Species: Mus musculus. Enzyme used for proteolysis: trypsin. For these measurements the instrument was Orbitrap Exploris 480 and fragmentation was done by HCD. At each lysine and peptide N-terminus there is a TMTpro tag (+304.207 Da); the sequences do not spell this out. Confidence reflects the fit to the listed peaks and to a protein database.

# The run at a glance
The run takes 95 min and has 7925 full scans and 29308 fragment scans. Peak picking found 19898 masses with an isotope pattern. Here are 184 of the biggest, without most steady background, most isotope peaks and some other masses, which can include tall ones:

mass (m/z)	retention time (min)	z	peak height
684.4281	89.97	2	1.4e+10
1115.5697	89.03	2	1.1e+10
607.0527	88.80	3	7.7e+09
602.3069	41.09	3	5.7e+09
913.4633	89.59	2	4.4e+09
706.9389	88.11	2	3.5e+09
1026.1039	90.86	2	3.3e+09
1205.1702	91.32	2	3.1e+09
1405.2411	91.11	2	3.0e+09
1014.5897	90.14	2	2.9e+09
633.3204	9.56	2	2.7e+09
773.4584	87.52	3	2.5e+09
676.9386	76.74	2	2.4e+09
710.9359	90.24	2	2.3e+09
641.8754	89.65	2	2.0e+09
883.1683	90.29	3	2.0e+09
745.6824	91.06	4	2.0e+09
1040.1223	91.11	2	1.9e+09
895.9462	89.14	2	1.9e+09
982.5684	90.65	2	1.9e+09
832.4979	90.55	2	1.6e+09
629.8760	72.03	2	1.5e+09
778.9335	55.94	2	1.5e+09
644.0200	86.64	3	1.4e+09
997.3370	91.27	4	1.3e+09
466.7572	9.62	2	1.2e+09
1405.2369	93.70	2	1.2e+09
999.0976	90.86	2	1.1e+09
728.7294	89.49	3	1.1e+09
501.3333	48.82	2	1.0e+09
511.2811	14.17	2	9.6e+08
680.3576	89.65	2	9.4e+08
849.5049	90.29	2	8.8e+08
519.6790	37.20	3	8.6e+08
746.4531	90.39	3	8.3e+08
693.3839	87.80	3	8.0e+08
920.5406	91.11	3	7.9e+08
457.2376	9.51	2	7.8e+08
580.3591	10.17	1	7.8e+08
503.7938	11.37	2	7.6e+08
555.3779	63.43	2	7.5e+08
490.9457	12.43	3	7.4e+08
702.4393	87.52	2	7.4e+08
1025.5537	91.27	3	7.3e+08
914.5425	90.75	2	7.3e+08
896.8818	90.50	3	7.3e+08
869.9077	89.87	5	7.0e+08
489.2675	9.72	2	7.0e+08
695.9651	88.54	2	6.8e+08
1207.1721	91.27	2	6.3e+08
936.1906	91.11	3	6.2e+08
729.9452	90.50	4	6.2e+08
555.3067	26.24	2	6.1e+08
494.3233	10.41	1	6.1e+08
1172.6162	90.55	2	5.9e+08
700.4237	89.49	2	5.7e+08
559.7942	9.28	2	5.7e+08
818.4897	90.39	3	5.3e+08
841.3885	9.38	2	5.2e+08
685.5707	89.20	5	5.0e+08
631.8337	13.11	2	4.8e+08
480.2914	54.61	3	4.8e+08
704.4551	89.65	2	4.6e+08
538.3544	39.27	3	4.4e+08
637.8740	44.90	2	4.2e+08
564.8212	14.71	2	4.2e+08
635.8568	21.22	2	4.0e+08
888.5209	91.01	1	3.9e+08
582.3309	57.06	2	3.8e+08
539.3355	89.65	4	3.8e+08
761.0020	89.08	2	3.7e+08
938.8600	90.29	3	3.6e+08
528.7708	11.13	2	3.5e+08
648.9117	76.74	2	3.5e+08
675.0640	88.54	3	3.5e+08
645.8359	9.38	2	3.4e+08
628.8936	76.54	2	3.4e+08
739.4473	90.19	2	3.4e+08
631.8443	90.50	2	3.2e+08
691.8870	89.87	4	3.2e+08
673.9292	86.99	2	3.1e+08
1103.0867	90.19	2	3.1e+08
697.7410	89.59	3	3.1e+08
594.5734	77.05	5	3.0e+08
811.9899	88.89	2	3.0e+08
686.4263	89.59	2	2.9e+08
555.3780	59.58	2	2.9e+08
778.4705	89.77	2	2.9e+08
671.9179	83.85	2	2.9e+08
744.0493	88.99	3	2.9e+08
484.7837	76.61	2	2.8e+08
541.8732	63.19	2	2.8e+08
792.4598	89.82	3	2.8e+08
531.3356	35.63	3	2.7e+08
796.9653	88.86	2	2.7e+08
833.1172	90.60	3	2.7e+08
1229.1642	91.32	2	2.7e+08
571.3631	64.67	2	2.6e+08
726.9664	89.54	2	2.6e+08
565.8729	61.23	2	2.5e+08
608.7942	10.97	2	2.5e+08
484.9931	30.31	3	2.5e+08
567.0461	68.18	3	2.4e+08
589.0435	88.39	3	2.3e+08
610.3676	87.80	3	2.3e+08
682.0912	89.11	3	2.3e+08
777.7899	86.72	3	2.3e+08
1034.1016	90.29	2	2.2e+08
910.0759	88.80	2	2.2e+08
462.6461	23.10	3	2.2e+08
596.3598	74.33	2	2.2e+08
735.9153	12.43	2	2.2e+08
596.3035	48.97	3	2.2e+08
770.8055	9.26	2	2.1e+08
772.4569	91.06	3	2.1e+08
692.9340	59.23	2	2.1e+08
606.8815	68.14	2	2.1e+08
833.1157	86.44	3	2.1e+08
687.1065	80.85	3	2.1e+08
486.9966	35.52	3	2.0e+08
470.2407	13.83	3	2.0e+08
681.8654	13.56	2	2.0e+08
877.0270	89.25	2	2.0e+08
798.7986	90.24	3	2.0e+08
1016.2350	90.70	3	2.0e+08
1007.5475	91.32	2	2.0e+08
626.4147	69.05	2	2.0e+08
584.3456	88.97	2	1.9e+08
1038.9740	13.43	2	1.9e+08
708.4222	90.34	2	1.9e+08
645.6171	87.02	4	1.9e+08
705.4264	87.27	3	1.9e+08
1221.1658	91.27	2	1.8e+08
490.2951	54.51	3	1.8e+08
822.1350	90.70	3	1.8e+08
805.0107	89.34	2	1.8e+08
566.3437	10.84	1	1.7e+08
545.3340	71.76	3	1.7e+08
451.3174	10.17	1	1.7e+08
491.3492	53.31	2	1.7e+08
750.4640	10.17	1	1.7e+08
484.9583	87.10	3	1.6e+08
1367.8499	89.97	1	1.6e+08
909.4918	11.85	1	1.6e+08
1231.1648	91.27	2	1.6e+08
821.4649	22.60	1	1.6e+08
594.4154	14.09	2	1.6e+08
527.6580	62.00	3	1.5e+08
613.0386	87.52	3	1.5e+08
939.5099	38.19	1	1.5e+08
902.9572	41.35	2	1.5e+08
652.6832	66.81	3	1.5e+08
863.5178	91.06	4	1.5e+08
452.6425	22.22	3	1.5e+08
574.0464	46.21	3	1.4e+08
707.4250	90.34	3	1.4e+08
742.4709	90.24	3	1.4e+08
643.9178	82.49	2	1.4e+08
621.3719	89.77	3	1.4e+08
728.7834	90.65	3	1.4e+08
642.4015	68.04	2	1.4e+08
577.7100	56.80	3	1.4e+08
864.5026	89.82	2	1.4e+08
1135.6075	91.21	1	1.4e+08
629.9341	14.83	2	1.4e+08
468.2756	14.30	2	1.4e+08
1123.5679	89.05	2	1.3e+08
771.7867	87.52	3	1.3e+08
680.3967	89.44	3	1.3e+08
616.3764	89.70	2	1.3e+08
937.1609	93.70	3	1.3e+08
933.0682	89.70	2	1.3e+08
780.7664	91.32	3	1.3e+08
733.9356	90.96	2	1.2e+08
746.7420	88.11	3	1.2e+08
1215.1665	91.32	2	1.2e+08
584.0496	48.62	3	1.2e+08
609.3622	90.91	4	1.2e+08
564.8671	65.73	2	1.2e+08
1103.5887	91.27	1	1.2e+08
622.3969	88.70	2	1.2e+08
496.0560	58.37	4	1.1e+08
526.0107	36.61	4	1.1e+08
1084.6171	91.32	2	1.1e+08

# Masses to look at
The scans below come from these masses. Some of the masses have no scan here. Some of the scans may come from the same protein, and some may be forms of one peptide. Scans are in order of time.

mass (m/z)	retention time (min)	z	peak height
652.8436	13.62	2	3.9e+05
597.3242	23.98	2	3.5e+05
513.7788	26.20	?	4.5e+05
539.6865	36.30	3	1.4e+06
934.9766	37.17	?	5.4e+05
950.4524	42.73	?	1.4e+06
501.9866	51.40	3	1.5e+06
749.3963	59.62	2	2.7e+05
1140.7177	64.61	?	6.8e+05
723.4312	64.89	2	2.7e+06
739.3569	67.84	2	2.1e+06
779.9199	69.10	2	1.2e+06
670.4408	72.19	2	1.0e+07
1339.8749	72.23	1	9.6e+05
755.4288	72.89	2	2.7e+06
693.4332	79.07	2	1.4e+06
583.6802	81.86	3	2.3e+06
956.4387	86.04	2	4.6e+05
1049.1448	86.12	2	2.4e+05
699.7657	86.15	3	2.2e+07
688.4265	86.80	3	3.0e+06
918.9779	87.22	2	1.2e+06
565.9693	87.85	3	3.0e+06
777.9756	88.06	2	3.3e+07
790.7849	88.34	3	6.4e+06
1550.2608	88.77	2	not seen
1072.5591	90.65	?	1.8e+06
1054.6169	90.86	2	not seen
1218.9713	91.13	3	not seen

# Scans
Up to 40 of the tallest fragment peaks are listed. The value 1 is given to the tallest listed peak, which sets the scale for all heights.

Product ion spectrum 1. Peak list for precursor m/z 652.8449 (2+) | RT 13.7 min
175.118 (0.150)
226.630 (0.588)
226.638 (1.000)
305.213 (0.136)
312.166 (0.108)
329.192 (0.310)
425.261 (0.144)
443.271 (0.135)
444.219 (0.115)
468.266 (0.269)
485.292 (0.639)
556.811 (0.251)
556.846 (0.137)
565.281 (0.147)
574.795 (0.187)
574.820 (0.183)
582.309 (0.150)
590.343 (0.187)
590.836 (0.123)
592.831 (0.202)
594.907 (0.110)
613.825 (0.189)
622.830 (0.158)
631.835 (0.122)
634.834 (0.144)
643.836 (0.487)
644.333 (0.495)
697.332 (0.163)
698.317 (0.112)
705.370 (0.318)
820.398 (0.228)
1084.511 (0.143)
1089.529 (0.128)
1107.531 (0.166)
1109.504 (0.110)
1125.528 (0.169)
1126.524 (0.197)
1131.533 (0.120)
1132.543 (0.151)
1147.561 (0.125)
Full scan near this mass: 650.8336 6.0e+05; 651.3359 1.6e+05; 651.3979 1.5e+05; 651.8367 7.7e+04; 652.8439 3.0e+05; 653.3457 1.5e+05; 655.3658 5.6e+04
Marked peaks: 175.12 (y1 +R), 329.19 (y3 +GP), 485.29 (y4 +R), 590.34 (b3 +GLD), 705.37 (b4 +D), 820.40 (b5 +D), 312.17 (y3-NH3), 468.27 (y4-NH3), 582.31 (y5-H2O), 697.33 (y6-H2O), 698.32 (y6-NH3), 643.84 (prec-H2O++), 644.33 (prec-NH3++), 305.21 (intact tag)
Plausible peptides: {"GLDDDRGPR": 0.98}
Source protein: Eukaryotic translation initiation factor 3 subunit A (Eif3a, P23116)

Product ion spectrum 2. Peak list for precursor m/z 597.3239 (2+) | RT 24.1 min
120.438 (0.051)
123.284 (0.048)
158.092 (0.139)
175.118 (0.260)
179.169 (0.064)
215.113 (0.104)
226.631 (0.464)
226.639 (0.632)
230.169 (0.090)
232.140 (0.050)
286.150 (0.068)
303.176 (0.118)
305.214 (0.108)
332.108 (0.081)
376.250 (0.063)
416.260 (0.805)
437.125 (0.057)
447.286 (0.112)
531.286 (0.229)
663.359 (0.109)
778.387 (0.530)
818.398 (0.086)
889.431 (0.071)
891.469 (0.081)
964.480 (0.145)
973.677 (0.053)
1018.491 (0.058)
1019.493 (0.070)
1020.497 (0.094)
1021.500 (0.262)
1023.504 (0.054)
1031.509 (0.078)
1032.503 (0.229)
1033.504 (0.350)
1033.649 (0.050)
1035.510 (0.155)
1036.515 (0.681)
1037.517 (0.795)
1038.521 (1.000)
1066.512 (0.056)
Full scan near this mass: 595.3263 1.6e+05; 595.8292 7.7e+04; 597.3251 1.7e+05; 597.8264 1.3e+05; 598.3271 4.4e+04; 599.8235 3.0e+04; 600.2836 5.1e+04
Marked peaks: 175.12 (y1 +R), 232.14 (y2 +G), 303.18 (y3 +A), 416.26 (y4 +L), 531.29 (y5 +D), 818.40 (y8 +ASE), 376.25 (b1 +A), 447.29 (b2 +A), 663.36 (b4 +SE), 778.39 (b5 +D), 891.47 (b6 +L), 158.09 (y1-NH3), 215.11 (y2-NH3), 286.15 (y3-NH3), 332.11 (int SED), 305.21 (intact tag)
Plausible peptides: {"AASEDLAGR": 0.99}
Source protein: tRNA (guanine(26)-N(2))-dimethyltransferase (Trmt1, Q3TX08)

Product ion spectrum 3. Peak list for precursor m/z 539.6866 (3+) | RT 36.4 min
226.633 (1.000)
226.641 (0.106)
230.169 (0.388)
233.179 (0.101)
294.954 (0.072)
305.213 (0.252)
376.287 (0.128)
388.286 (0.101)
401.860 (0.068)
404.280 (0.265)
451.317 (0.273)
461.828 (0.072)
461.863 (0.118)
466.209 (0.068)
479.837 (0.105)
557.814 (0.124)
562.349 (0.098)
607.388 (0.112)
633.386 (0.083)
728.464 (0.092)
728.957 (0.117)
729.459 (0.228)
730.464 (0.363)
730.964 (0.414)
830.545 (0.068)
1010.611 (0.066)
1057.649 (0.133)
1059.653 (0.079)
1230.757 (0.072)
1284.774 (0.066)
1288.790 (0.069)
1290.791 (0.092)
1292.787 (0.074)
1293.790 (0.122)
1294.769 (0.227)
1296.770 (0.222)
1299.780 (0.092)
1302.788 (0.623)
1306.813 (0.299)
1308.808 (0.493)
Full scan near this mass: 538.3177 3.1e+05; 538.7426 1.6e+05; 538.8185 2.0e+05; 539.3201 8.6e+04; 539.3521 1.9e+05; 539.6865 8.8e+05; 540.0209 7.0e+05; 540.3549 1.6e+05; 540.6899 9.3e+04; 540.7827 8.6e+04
Marked peaks: 451.32 (y1 +K), 607.39 (y6++), 404.28 (b1 +V), 562.35 (b3 +TG), 633.39 (b4 +A), 376.29 (a1), 305.21 (intact tag)
Plausible peptides: {"VTGATKK": 0.90}
Source protein: Dihydrolipoyl dehydrogenase, mitochondrial (Dld, O08749)

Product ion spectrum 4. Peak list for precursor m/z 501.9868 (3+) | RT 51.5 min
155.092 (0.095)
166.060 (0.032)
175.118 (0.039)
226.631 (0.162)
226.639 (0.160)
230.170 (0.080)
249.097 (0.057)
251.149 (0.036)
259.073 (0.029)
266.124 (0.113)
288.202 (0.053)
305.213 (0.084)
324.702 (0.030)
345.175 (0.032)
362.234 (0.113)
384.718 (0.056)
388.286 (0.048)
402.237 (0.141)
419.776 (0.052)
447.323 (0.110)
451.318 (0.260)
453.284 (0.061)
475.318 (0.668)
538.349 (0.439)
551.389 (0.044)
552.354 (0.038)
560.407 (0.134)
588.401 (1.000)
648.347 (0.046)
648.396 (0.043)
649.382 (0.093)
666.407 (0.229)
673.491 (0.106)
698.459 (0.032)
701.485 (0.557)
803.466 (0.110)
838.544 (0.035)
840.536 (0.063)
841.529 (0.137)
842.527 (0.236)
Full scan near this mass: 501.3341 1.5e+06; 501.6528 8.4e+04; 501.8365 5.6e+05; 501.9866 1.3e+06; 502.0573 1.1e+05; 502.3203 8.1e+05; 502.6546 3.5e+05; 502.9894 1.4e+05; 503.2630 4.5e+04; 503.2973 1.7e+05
Marked peaks: 451.32 (y1 +K), 538.35 (y2 +S), 666.41 (y3 +Q), 803.47 (y4 +H), 402.24 (y4++), 362.23 (b1 +G), 475.32 (b2 +L), 588.40 (b3 +L), 701.49 (b4 +I), 838.54 (b5 +H), 419.78 (b5++), 648.40 (y3-H2O), 649.38 (y3-NH3), 324.70 (y3-H2O++), 447.32 (a2), 560.41 (a3), 673.49 (a4), 251.15 (int IH), 266.12 (int HQ), 305.21 (intact tag)
Plausible peptides: {"GLLIHQSK": 0.99}
Source protein: Phosphatidate phosphatase LPIN1 (Lpin1, Q91ZP3)

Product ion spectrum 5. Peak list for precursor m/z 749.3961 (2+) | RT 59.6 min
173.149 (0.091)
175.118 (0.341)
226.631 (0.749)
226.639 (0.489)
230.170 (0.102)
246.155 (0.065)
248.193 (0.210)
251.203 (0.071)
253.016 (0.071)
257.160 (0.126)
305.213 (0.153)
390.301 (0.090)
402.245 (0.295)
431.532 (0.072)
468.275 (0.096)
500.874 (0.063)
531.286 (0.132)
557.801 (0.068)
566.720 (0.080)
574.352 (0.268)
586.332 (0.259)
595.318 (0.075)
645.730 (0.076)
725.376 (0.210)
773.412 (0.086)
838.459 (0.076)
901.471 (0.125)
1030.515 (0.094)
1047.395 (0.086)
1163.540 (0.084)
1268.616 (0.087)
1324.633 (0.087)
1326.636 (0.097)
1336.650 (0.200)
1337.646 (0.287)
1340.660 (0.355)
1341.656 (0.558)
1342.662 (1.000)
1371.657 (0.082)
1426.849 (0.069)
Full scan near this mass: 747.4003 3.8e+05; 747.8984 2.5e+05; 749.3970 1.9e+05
Marked peaks: 175.12 (y1 +R), 402.25 (y4 +GAV), 531.29 (y5 +E), 773.41 (y7 +IE), 901.47 (y8 +Q), 1030.52 (y9 +E), 468.28 (b1 +Y), 725.38 (b3 +EQ), 838.46 (b4 +I), 257.16 (y2-NH3), 305.21 (intact tag)
Plausible peptides: {"YEQIEEGAVR": 0.99}
Source protein: Obscurin-like protein 1 (Obsl1, D3YYU8)

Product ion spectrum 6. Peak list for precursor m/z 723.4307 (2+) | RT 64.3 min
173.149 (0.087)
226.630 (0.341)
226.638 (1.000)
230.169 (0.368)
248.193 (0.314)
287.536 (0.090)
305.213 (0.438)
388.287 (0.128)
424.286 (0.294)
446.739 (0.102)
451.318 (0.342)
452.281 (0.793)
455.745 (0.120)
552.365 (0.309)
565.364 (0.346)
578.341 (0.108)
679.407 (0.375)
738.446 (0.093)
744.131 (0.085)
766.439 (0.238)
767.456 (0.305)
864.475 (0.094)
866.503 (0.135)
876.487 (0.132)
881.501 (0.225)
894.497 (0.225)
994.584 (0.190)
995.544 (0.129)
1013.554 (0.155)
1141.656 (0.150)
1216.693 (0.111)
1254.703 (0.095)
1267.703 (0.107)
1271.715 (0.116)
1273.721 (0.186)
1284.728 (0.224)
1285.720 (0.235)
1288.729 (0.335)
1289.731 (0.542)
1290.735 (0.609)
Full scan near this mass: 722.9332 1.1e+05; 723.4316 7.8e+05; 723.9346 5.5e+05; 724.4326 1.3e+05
Marked peaks: 451.32 (y1 +K), 552.37 (y2 +T), 767.46 (y4 +SQ), 881.50 (y5 +N), 994.58 (y6 +L), 452.28 (b1 +F), 565.36 (b2 +L), 679.41 (b3 +N), 766.44 (b4 +S), 894.50 (b5 +Q), 995.54 (b6 +T), 864.48 (y5-NH3), 876.49 (b5-H2O), 424.29 (a1), 738.45 (a4), 866.50 (a5), 305.21 (intact tag)
Plausible peptides: {"FLNSQTK": 0.99}
Source protein: Leucine-rich repeat-containing protein 47 (Lrrc47, Q505F5)

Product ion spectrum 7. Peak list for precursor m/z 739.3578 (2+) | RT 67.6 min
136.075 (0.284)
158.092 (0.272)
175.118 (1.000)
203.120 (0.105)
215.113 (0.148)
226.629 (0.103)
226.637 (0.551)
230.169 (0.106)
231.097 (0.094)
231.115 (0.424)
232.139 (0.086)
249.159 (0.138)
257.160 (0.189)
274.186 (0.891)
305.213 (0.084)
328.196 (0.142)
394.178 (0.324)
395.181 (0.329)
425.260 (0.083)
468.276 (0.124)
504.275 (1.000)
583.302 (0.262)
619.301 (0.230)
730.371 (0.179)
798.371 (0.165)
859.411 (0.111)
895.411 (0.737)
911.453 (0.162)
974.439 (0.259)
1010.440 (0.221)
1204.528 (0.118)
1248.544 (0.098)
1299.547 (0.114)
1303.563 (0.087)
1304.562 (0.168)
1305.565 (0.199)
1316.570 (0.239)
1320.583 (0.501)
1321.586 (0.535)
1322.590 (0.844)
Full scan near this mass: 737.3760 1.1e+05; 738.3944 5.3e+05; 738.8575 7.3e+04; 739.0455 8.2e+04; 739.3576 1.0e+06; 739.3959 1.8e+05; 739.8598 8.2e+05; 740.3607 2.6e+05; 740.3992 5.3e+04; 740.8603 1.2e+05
Marked peaks: 175.12 (y1 +R), 274.19 (y2 +V), 504.28 (y4 +TE), 619.30 (y5 +D), 895.41 (y7 +FE), 1010.44 (y8 +D), 468.28 (b1 +Y), 583.30 (b2 +D), 730.37 (b3 +F), 859.41 (b4 +E), 974.44 (b5 +D), 1204.53 (b7 +TE), 158.09 (y1-NH3), 257.16 (y2-NH3), 231.10 (int TE), 136.08 (imm(Y)), 305.21 (intact tag)
Plausible peptides: {"YDFEDTEVR": 0.99}
Source protein: Voltage-dependent L-type calcium channel subunit alpha-1S (Cacna1s, Q02789)

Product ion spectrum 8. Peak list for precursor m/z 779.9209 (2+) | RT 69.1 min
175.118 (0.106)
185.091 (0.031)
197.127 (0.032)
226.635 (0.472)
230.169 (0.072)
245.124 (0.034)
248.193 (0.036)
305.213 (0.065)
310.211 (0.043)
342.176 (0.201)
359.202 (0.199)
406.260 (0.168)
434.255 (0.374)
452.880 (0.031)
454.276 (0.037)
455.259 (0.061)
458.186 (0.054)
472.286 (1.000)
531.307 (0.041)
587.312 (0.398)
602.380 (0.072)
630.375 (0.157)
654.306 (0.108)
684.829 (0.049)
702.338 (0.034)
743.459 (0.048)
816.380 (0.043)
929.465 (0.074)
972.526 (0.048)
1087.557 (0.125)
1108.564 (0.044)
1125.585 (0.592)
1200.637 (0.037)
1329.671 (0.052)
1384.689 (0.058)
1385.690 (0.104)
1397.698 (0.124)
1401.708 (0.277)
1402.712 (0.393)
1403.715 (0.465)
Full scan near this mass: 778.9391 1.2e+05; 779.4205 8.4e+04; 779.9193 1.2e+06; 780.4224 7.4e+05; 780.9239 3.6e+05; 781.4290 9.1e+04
Marked peaks: 175.12 (y1 +R), 359.20 (y3 +PS), 472.29 (y4 +L), 587.31 (y5 +D), 702.34 (y6 +D), 816.38 (y7 +N), 929.47 (y8 +L), 1125.59 (y10 +PV), 434.26 (b1 +E), 531.31 (b2 +P), 630.38 (b3 +V), 743.46 (b4 +L), 972.53 (b6 +ND), 1087.56 (b7 +D), 1200.64 (b8 +L), 245.12 (y2-NH3), 342.18 (y3-NH3), 454.28 (y4-H2O), 455.26 (y4-NH3), 1108.56 (y10-NH3), 406.26 (a1), 602.38 (a3), 185.09 (int PS), 197.13 (int PV), 310.21 (int PVL), 458.19 (int LNDD), 654.31 (int PVLNDD), 305.21 (intact tag)
Plausible peptides: {"EPVLNDDLPSR": 0.99}
Source protein: Dimethylaniline monooxygenase [N-oxide-forming] 2 (Fmo2, Q8K2I3)

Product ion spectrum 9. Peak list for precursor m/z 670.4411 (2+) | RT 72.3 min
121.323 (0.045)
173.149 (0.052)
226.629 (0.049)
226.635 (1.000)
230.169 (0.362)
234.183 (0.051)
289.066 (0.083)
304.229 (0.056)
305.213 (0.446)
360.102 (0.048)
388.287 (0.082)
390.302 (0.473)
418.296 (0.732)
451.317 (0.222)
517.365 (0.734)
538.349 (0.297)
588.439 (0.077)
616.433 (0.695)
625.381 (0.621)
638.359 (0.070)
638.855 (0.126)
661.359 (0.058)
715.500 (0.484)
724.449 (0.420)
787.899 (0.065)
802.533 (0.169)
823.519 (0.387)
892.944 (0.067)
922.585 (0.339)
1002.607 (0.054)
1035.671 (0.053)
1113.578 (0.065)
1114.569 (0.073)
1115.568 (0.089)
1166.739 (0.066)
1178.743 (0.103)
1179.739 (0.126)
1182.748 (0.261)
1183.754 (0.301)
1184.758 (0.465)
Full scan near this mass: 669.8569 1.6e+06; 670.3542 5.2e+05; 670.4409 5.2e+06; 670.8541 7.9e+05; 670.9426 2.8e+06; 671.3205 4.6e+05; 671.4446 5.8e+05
Marked peaks: 451.32 (y1 +K), 538.35 (y2 +S), 625.38 (y3 +S), 724.45 (y4 +V), 823.52 (y5 +V), 922.59 (y6 +V), 418.30 (b1 +I), 517.37 (b2 +V), 616.43 (b3 +V), 715.50 (b4 +V), 802.53 (b5 +S), 390.30 (a1), 588.44 (a3), 305.21 (intact tag)
Plausible peptides: {"IVVVSSK": 0.99}
Source protein: Retinol dehydrogenase 14 (Rdh14, Q9ERI6)

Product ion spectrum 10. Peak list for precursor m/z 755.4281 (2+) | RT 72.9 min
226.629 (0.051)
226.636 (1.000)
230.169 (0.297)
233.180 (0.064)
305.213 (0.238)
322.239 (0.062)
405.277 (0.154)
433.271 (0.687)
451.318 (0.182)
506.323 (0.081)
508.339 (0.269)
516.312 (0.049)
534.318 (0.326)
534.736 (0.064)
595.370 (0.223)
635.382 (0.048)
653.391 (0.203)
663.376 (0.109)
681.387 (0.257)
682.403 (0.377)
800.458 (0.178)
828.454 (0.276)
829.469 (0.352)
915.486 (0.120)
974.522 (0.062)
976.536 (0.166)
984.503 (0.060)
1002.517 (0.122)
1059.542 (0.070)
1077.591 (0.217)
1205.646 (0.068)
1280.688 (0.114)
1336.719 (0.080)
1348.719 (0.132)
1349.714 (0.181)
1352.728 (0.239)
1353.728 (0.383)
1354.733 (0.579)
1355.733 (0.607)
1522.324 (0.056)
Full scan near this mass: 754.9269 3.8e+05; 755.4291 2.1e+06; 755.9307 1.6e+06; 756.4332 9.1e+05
Marked peaks: 451.32 (y1 +K), 508.34 (y2 +G), 595.37 (y3 +S), 682.40 (y4 +S), 829.47 (y5 +F), 976.54 (y6 +F), 1077.59 (y7 +T), 433.27 (b1 +Q), 534.32 (b2 +T), 681.39 (b3 +F), 828.45 (b4 +F), 915.49 (b5 +S), 1002.52 (b6 +S), 1059.54 (b7 +G), 516.31 (b2-H2O), 663.38 (b3-H2O), 984.50 (b6-H2O), 405.28 (a1), 506.32 (a2), 653.39 (a3), 800.46 (a4), 974.52 (a6), 305.21 (intact tag)
Plausible peptides: {"QTFFSSGK": 0.99}
Source protein: Carnitine O-palmitoyltransferase 1, muscle isoform (Cpt1b, Q924X2)

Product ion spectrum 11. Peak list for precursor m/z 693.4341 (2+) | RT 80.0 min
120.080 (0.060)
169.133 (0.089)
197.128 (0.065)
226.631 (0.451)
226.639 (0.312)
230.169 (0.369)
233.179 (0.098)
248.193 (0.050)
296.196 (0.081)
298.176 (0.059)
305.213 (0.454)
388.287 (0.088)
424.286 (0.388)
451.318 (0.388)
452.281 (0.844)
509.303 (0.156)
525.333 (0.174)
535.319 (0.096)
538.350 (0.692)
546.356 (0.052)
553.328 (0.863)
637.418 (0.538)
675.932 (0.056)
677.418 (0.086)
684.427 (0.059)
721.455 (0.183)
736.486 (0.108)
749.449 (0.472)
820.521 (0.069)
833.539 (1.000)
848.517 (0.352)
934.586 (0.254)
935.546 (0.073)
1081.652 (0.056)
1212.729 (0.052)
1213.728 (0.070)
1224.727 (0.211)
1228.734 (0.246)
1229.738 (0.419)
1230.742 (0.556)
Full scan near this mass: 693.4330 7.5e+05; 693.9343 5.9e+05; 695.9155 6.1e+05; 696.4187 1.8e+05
Marked peaks: 451.32 (y1 +K), 538.35 (y2 +S), 637.42 (y3 +V), 736.49 (y4 +V), 833.54 (y5 +P), 934.59 (y6 +T), 452.28 (b1 +F), 553.33 (b2 +T), 749.45 (b4 +PV), 848.52 (b5 +V), 935.55 (b6 +S), 535.32 (b2-H2O), 424.29 (a1), 525.33 (a2), 721.46 (a4), 820.52 (a5), 684.43 (prec-H2O++), 169.13 (int PV-CO), 197.13 (int PV), 296.20 (int PVV), 298.18 (int TPV), 120.08 (imm(F)), 305.21 (intact tag)
Plausible peptides: {"FTPVVSK": 0.99}
Source protein: Zyxin (Zyx, Q62523)

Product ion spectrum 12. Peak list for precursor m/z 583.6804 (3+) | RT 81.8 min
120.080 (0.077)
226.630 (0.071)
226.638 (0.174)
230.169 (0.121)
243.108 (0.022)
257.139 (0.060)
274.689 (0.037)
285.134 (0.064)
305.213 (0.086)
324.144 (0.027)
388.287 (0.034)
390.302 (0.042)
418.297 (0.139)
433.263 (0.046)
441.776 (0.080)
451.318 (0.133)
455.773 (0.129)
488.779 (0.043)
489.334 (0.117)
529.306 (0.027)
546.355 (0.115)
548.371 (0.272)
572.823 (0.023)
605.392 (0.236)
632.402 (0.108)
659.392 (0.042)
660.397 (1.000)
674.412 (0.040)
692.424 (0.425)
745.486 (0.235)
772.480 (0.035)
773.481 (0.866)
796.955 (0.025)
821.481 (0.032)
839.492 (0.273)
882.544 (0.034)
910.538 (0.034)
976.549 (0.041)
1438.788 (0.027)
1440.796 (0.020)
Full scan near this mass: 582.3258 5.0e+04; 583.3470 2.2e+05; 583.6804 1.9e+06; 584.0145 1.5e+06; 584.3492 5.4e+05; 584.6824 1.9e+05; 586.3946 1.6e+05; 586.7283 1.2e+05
Marked peaks: 451.32 (y1 +K), 548.37 (y2 +P), 274.69 (y2++), 605.39 (y3 +G), 692.42 (y4 +S), 839.49 (y5 +F), 976.55 (y6 +H), 488.78 (y6++), 418.30 (b1 +L), 489.33 (b2 +A), 546.36 (b3 +G), 660.40 (b4 +N), 773.48 (b5 +L), 910.54 (b6 +H), 455.77 (b6++), 529.31 (b7++ +F), 572.82 (b8++ +S), 674.41 (y4-H2O), 821.48 (y5-H2O), 390.30 (a1), 632.40 (a4), 745.49 (a5), 882.54 (a6), 243.11 (int AGN), 257.14 (int HF-CO), 285.13 (int HF), 120.08 (imm(F)), 305.21 (intact tag)
Plausible peptides: {"LAGNLHFSGPK": 0.99}
Source protein: AHNAK nucleoprotein (Ahnak, E9Q616)

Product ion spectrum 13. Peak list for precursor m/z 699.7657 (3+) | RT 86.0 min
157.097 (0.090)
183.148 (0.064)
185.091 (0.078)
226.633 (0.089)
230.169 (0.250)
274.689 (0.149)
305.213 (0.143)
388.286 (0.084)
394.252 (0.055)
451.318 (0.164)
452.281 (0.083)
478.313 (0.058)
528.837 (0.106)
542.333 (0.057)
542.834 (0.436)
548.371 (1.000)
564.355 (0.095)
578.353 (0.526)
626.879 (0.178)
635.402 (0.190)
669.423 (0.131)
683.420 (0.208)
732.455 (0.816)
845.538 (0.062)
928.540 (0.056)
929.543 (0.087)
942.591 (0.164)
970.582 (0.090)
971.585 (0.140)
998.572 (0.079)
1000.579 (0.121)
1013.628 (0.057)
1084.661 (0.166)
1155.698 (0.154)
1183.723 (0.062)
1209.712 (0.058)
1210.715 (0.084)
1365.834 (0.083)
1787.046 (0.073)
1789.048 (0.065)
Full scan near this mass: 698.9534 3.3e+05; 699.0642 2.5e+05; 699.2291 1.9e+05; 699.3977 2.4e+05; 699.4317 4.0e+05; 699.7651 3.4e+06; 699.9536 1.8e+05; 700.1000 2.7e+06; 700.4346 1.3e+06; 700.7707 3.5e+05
Marked peaks: 451.32 (y1 +K), 548.37 (y2 +P), 274.69 (y2++), 635.40 (y3 +S), 732.46 (y4 +P), 845.54 (y5 +L), 942.59 (y6 +P), 1013.63 (y7 +A), 452.28 (b1 +F), 478.31 (b3++ +KA), 1084.66 (b4 +E), 542.83 (b4++), 1155.70 (b5 +A), 578.35 (b5++), 626.88 (b6++ +P), 1365.83 (b7 +L), 683.42 (b7++), 157.10 (int PS-CO), 185.09 (int PS), 305.21 (intact tag)
Plausible peptides: {"FKAEAPLPSPK": 0.99}
Source protein: AHNAK nucleoprotein (Ahnak, E9Q616)

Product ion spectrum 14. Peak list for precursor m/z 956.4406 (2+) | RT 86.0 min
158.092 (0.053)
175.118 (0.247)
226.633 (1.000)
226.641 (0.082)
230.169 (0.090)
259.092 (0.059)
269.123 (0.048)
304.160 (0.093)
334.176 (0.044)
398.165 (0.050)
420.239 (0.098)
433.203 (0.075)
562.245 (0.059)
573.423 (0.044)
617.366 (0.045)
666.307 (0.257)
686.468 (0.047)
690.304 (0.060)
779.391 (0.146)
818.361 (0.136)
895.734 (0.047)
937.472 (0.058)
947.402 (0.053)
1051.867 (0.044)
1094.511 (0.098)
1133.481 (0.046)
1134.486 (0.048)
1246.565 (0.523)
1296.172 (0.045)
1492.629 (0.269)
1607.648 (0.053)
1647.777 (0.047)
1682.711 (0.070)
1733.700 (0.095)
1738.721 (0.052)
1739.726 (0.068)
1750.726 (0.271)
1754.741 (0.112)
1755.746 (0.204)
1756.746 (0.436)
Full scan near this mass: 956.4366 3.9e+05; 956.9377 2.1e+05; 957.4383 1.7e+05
Marked peaks: 175.12 (y1 +R), 304.16 (y2 +E), 433.20 (y3 +E), 562.25 (y4 +E), 690.30 (y5 +Q), 818.36 (y6 +Q), 947.40 (y7 +E), 1133.48 (y8 +W), 1246.57 (y9 +L), 1492.63 (y11 +MD), 420.24 (b1 +D), 666.31 (b3 +MD), 779.39 (b4 +L), 1094.51 (b6 +WE), 158.09 (y1-NH3), 259.09 (int EE), 1134.49 (y8 M+1)
Plausible peptides: {"DMDLWEQQEEER": 0.99}
Source protein: Eukaryotic translation initiation factor 3 subunit A (Eif3a, P23116)

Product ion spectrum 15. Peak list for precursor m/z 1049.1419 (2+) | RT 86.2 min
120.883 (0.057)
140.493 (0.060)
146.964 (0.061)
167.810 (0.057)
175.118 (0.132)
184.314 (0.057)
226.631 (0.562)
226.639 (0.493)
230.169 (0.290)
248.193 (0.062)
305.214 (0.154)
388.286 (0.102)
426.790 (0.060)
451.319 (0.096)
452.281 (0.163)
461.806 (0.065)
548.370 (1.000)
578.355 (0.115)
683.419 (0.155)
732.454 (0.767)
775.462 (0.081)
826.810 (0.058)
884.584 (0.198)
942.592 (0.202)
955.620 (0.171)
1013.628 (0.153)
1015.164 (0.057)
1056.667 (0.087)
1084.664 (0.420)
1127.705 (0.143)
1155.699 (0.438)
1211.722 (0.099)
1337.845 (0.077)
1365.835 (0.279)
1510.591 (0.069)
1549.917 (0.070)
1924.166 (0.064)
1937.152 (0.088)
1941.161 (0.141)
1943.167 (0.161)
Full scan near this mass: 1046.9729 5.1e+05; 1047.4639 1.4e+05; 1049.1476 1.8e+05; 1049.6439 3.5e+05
Same neutral mass as scan 13, at another charge and at about the same time. The peaks in common include that scan's b5++, b7, b7++, y1, y2, y4, y6 and y7.
Marked peaks: 451.32 (y1 +K), 548.37 (y2 +P), 732.45 (y4 +PS), 942.59 (y6 +PL), 1013.63 (y7 +A), 452.28 (b1 +F), 884.58 (b2 +K), 955.62 (b3 +A), 1084.66 (b4 +E), 1155.70 (b5 +A), 578.36 (b5++), 1365.84 (b7 +PL), 683.42 (b7++), 1549.92 (b9 +PS), 775.46 (b9++), 1056.67 (a4), 1127.71 (a5), 1337.85 (a7), 305.21 (intact tag)
Plausible peptides: {"FKAEAPLPSPK": 0.99}
Source protein: AHNAK nucleoprotein (Ahnak, E9Q616)

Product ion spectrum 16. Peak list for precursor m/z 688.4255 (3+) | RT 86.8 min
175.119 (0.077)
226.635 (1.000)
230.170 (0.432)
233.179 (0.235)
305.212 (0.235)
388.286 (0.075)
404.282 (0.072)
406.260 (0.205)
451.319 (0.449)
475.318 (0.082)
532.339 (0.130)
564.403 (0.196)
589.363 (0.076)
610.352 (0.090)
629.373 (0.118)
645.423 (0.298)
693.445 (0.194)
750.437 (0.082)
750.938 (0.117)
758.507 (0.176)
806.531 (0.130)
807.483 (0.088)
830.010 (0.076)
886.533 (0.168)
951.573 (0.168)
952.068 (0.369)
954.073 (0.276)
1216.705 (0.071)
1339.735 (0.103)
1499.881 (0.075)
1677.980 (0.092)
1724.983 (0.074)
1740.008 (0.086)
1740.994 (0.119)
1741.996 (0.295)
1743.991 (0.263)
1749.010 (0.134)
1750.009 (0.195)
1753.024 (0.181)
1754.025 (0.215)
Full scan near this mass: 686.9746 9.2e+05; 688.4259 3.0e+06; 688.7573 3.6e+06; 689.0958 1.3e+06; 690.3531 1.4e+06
Marked peaks: 451.32 (y1 +K), 564.40 (y2 +I), 693.45 (y3 +E), 806.53 (y4 +L), 406.26 (b1 +T), 610.35 (b3 +FG), 629.37 (b7++), 1499.88 (b9 +LE), 750.44 (b9++), 305.21 (intact tag), 750.94 (b9++ M+1)
Plausible peptides: {"TFGGGTKLEIK": 0.50, "TFGGGTKLELK": 0.50}
Mass alone cannot separate the I and L versions.
Source protein: Ig kappa chain V-III region PC 6684 (P01670) (or a close relative)

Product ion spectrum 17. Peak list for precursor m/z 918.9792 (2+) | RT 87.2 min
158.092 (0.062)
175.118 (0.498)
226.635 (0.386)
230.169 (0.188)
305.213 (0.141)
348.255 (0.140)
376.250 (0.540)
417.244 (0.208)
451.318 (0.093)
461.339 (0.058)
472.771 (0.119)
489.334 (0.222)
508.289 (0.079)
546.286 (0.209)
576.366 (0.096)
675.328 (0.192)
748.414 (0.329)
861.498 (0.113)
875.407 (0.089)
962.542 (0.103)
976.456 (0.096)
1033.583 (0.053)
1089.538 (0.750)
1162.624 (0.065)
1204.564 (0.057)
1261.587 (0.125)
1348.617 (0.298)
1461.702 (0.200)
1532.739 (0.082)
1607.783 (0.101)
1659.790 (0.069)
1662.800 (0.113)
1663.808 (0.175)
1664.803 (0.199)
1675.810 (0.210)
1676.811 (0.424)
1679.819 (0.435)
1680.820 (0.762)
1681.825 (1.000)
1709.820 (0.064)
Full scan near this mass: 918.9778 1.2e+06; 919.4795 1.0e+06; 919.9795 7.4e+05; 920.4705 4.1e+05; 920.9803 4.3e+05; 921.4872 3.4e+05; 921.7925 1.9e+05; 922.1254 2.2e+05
Marked peaks: 175.12 (y1 +R), 417.24 (y3 +LE), 546.29 (y4 +E), 675.33 (y5 +E), 875.41 (y7 +AE), 976.46 (y8 +T), 1089.54 (y9 +L), 1204.56 (y10 +D), 1261.59 (y11 +G), 1348.62 (y12 +S), 1461.70 (y13 +I), 376.25 (b1 +A), 489.33 (b2 +I), 576.37 (b3 +S), 748.41 (b5 +GD), 861.50 (b6 +L), 962.54 (b7 +T), 1033.58 (b8 +A), 1162.62 (b9 +E), 158.09 (y1-NH3), 348.26 (a1), 461.34 (a2), 305.21 (intact tag)
Plausible peptides: {"AISGDLTAEEELER": 0.99}
Source protein: Voltage-dependent L-type calcium channel subunit alpha-1S (Cacna1s, Q02789)

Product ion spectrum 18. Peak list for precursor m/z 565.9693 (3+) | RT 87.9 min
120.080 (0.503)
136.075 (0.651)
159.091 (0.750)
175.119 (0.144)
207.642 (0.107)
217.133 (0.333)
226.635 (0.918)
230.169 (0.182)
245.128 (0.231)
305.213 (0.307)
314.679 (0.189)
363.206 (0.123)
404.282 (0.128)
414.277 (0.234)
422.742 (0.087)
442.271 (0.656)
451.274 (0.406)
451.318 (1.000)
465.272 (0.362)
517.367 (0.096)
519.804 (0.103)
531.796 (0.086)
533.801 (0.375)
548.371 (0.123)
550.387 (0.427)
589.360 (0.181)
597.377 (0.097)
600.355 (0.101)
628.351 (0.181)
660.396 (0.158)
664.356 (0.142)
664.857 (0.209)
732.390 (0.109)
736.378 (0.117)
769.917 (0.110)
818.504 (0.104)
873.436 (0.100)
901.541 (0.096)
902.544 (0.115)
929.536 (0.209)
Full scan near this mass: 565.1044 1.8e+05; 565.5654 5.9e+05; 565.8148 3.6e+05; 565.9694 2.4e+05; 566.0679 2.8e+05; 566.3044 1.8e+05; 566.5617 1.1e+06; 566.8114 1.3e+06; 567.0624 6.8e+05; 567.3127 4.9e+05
Marked peaks: 175.12 (y1 +R), 589.36 (b3 +LGN), 660.40 (b4 +A), 736.38 (y6-CH4SO), 873.44 (y7-CH4SO), 136.08 (imm(Y)), 305.21 (intact tag)
Plausible peptides: {"LGNAVHAMIM(ox)YR": 0.45, "LGNAVHAM(ox)IMYR": 0.45}
Localization is not certain.
Source protein: Carnitine O-palmitoyltransferase 1, muscle isoform (Cpt1b, Q924X2)

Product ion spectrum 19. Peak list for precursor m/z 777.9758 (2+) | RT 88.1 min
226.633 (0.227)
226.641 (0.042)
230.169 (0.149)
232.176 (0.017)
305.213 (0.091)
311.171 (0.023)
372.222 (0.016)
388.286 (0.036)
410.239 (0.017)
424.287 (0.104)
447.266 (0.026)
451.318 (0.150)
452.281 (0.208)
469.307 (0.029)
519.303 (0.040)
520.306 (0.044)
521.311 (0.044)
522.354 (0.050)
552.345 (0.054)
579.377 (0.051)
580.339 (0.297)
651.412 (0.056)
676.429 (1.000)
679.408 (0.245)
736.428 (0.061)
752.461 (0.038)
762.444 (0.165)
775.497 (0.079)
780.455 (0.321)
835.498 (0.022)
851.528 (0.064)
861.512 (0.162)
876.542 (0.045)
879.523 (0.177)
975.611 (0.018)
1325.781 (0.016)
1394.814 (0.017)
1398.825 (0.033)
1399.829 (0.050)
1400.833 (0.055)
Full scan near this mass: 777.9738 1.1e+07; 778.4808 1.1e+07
Marked peaks: 451.32 (y1 +K), 522.35 (y2 +A), 579.38 (y3 +G), 676.43 (y4 +P), 775.50 (y5 +V), 876.54 (y6 +T), 975.61 (y7 +V), 552.35 (y8++ +Q), 452.28 (b1 +F), 580.34 (b2 +Q), 679.41 (b3 +V), 780.46 (b4 +T), 879.52 (b5 +V), 762.44 (b4-H2O), 861.51 (b5-H2O), 424.29 (a1), 651.41 (a3), 752.46 (a4), 851.53 (a5), 305.21 (intact tag)
Plausible peptides: {"FQVTVPGAK": 0.99}
Source protein: AHNAK nucleoprotein (Ahnak, E9Q616)

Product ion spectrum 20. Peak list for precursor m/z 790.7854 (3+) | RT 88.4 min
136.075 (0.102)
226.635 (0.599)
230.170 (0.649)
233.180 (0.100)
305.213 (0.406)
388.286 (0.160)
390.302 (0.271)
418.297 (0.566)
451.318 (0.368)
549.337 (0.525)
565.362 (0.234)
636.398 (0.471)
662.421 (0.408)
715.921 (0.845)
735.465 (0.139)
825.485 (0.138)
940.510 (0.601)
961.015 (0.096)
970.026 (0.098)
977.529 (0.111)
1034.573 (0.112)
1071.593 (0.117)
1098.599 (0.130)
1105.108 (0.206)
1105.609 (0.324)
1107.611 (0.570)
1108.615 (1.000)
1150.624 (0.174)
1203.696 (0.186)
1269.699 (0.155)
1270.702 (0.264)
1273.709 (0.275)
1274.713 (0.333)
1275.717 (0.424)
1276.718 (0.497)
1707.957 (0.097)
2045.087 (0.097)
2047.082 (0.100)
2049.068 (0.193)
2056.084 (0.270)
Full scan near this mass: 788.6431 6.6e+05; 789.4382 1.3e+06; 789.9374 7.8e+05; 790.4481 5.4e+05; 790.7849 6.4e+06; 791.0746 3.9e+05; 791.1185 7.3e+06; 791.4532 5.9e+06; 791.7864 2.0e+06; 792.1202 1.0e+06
Marked peaks: 451.32 (y1 +K), 565.36 (y2 +N), 636.40 (y3 +A), 735.47 (y4 +V), 1203.70 (y9), 715.92 (y11++ +AR), 418.30 (b1 +L), 549.34 (b2 +M), 662.42 (b3 +I), 825.49 (b4 +Y), 940.51 (b5 +D), 1150.62 (b7-NH3), 390.30 (a1), 136.08 (imm(Y)), 305.21 (intact tag)
Plausible peptides: {"LMIYDARPSVNAVANK": 0.99}
Source protein: Myotubularin (Mtm1, Q9Z2C5)

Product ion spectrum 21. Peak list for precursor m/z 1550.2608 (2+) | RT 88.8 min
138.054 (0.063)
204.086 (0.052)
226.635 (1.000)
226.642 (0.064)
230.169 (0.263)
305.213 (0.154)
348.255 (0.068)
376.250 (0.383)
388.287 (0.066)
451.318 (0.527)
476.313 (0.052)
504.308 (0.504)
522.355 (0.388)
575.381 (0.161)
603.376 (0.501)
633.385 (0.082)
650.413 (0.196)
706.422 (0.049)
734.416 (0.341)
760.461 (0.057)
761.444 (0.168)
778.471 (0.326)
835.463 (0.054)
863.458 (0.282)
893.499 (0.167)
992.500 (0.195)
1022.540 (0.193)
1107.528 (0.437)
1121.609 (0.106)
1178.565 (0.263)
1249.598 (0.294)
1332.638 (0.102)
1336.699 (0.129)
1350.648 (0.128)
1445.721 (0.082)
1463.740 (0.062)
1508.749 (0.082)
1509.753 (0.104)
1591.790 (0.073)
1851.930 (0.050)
Marked peaks: 451.32 (y1 +K), 522.36 (y2 +A), 650.41 (y3 +Q), 778.47 (y4 +Q), 893.50 (y5 +D), 1022.54 (y6 +E), 1121.61 (y7 +V), 1336.70 (y9 +SQ), 1508.75 (y11 +GD), 376.25 (b1 +A), 504.31 (b2 +Q), 603.38 (b3 +V), 734.42 (b4 +M), 863.46 (b5 +E), 992.50 (b6 +E), 1107.53 (b7 +D), 1178.57 (b8 +A), 1249.60 (b9 +A), 1350.65 (b10 +T), 1463.74 (b11 +L), 1591.79 (b12 +Q), 633.39 (y3-NH3), 760.46 (y4-H2O), 761.44 (y4-NH3), 1332.64 (b10-H2O), 1445.72 (b11-H2O), 348.26 (a1), 476.31 (a2), 575.38 (a3), 706.42 (a4), 835.46 (a5), 305.21 (intact tag), 1509.75 (y11 M+1)
Plausible peptides: {"AQVMEEDAATLQGDSQVEDQQAK": 0.90}
Source protein: Transforming, acidic coiled-coil containing protein 2 (Tacc2, E9Q8T1)

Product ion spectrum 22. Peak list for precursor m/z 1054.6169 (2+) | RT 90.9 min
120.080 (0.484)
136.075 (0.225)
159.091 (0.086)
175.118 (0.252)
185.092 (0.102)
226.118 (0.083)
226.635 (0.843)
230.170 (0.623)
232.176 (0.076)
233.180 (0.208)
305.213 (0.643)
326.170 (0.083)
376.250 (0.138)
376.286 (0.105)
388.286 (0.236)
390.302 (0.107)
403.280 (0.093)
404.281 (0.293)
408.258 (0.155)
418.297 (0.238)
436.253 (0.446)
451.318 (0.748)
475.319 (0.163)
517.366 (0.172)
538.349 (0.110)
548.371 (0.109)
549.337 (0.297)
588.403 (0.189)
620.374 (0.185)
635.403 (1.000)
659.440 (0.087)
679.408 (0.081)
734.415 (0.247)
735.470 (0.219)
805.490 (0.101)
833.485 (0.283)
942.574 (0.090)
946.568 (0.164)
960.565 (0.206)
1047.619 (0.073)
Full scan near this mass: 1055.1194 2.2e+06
Marked peaks: 451.32 (y1 +K), 538.35 (y2 +S), 635.40 (y3 +P), 960.57 (y6 +PLD), 436.25 (b1 +M), 549.34 (b2 +L), 620.37 (b3 +A), 734.42 (b5 +GG), 833.49 (b6 +V), 946.57 (b7 +L), 1047.62 (b8 +T), 408.26 (a1), 805.49 (a6), 185.09 (int PS), 326.17 (int PLD), 305.21 (intact tag)
Plausible peptides: {"MLAGGVLTTPLDPSK": 0.99}
Source protein: Transforming, acidic coiled-coil containing protein 2 (Tacc2, E9Q8T1)

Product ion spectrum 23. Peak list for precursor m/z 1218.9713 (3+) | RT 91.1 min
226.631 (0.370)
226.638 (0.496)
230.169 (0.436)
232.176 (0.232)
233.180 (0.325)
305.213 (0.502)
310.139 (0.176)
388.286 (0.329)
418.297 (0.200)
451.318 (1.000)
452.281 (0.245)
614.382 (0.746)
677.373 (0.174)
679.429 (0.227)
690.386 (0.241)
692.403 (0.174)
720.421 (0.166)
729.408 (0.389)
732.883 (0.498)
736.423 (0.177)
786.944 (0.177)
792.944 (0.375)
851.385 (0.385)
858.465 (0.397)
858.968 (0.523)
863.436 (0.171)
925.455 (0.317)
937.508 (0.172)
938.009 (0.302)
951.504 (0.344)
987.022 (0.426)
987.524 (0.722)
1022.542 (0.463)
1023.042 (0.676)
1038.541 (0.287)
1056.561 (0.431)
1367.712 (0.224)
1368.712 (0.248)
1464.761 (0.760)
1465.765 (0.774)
Marked peaks: 451.32 (y1 +K), 614.38 (y2 +Y), 729.41 (y3 +D), 1056.56 (y7), 1367.71 (y10 +PDV), 1464.76 (y11 +P), 732.88 (y11++), 452.28 (b1 +F), 925.46 (b5), 1038.54 (b6 +I), 792.94 (b8++ +KN), 858.47 (b9++ +M), 951.50 (b10++ +W), 987.02 (b11++ +A), 1022.54 (b12++ +A), 310.14 (int PPD), 305.21 (intact tag), 858.97 (b9++ M+1), 987.52 (b11++ M+1), 1023.04 (b12++ M+1), 1368.71 (y10 M+1), 1465.77 (y11 M+1)
Plausible peptides: {"FSQEEIKNMWAAFPPDVGGNVDYK": 0.99}
Source protein: Myosin regulatory light chain 11 (Myl11, P97457)

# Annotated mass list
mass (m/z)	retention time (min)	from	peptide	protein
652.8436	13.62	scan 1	GLDDDRGPR	Eif3a
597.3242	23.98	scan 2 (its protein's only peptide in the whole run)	AASEDLAGR	Trmt1 (rests on one peptide)
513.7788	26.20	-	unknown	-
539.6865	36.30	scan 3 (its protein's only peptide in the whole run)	VTGATKK	Dld (rests on one peptide)
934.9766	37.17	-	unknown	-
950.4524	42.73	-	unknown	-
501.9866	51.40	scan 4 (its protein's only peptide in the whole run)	GLLIHQSK	Lpin1 (rests on one peptide)
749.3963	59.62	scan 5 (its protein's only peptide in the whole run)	YEQIEEGAVR	Obsl1 (rests on one peptide)
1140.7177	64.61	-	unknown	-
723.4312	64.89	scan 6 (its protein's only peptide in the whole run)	FLNSQTK	Lrrc47 (rests on one peptide)
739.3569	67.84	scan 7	YDFEDTEVR	Cacna1s
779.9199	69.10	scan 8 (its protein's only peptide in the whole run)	EPVLNDDLPSR	Fmo2 (rests on one peptide)
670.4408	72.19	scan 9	IVVVSSK	Rdh14
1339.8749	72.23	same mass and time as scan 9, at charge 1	IVVVSSK	Rdh14
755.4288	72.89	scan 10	QTFFSSGK	Cpt1b
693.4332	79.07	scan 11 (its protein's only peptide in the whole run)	FTPVVSK	Zyx (rests on one peptide)
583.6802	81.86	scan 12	LAGNLHFSGPK	Ahnak
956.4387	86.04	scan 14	DMDLWEQQEEER	Eif3a
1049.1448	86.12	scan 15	FKAEAPLPSPK	Ahnak
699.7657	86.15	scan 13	FKAEAPLPSPK	Ahnak
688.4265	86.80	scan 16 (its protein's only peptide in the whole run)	TFGGGTKLEIK (I or L uncertain)	Ig kappa chain V-III region PC 6684 (P01670) (or a close relative) (rests on one peptide)
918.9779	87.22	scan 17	AISGDLTAEEELER	Cacna1s
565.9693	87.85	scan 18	LGNAVHAMIM(ox)YR (site uncertain)	Cpt1b
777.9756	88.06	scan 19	FQVTVPGAK	Ahnak
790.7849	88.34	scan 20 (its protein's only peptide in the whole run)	LMIYDARPSVNAVANK	Mtm1 (rests on one peptide)
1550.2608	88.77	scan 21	AQVMEEDAATLQGDSQVEDQQAK	Tacc2
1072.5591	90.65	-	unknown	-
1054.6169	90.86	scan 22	MLAGGVLTTPLDPSK	Tacc2
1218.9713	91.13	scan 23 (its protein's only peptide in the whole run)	FSQEEIKNMWAAFPPDVGGNVDYK	Myl11 (rests on one peptide)

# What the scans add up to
- Scans 1 and 14: 2 peptides of Eukaryotic translation initiation factor 3 subunit A (Eif3a, P23116). These scans cover residues 721-732 and 961-969 of its 1344 residues.
- Scans 7 and 17: 2 peptides of Voltage-dependent L-type calcium channel subunit alpha-1S (Cacna1s, Q02789). These scans cover residues 585-593 and 1573-1586 of its 1852 residues.
- Scans 10 and 18: 2 peptides of Carnitine O-palmitoyltransferase 1, muscle isoform (Cpt1b, Q924X2). These scans cover residues 274-285 and 397-404 of its 772 residues.
- Scans 12, 13, 15 and 19: 3 peptides of AHNAK nucleoprotein (Ahnak, E9Q616). These scans cover residues 246-254, 4882-4892 and 5386-5396 of its 5656 residues.
- Scans 21 and 22: 2 peptides of Transforming, acidic coiled-coil containing protein 2 (Tacc2, E9Q8T1). These scans cover residues 1614-1628 and 1686-1708 of its 2879 residues.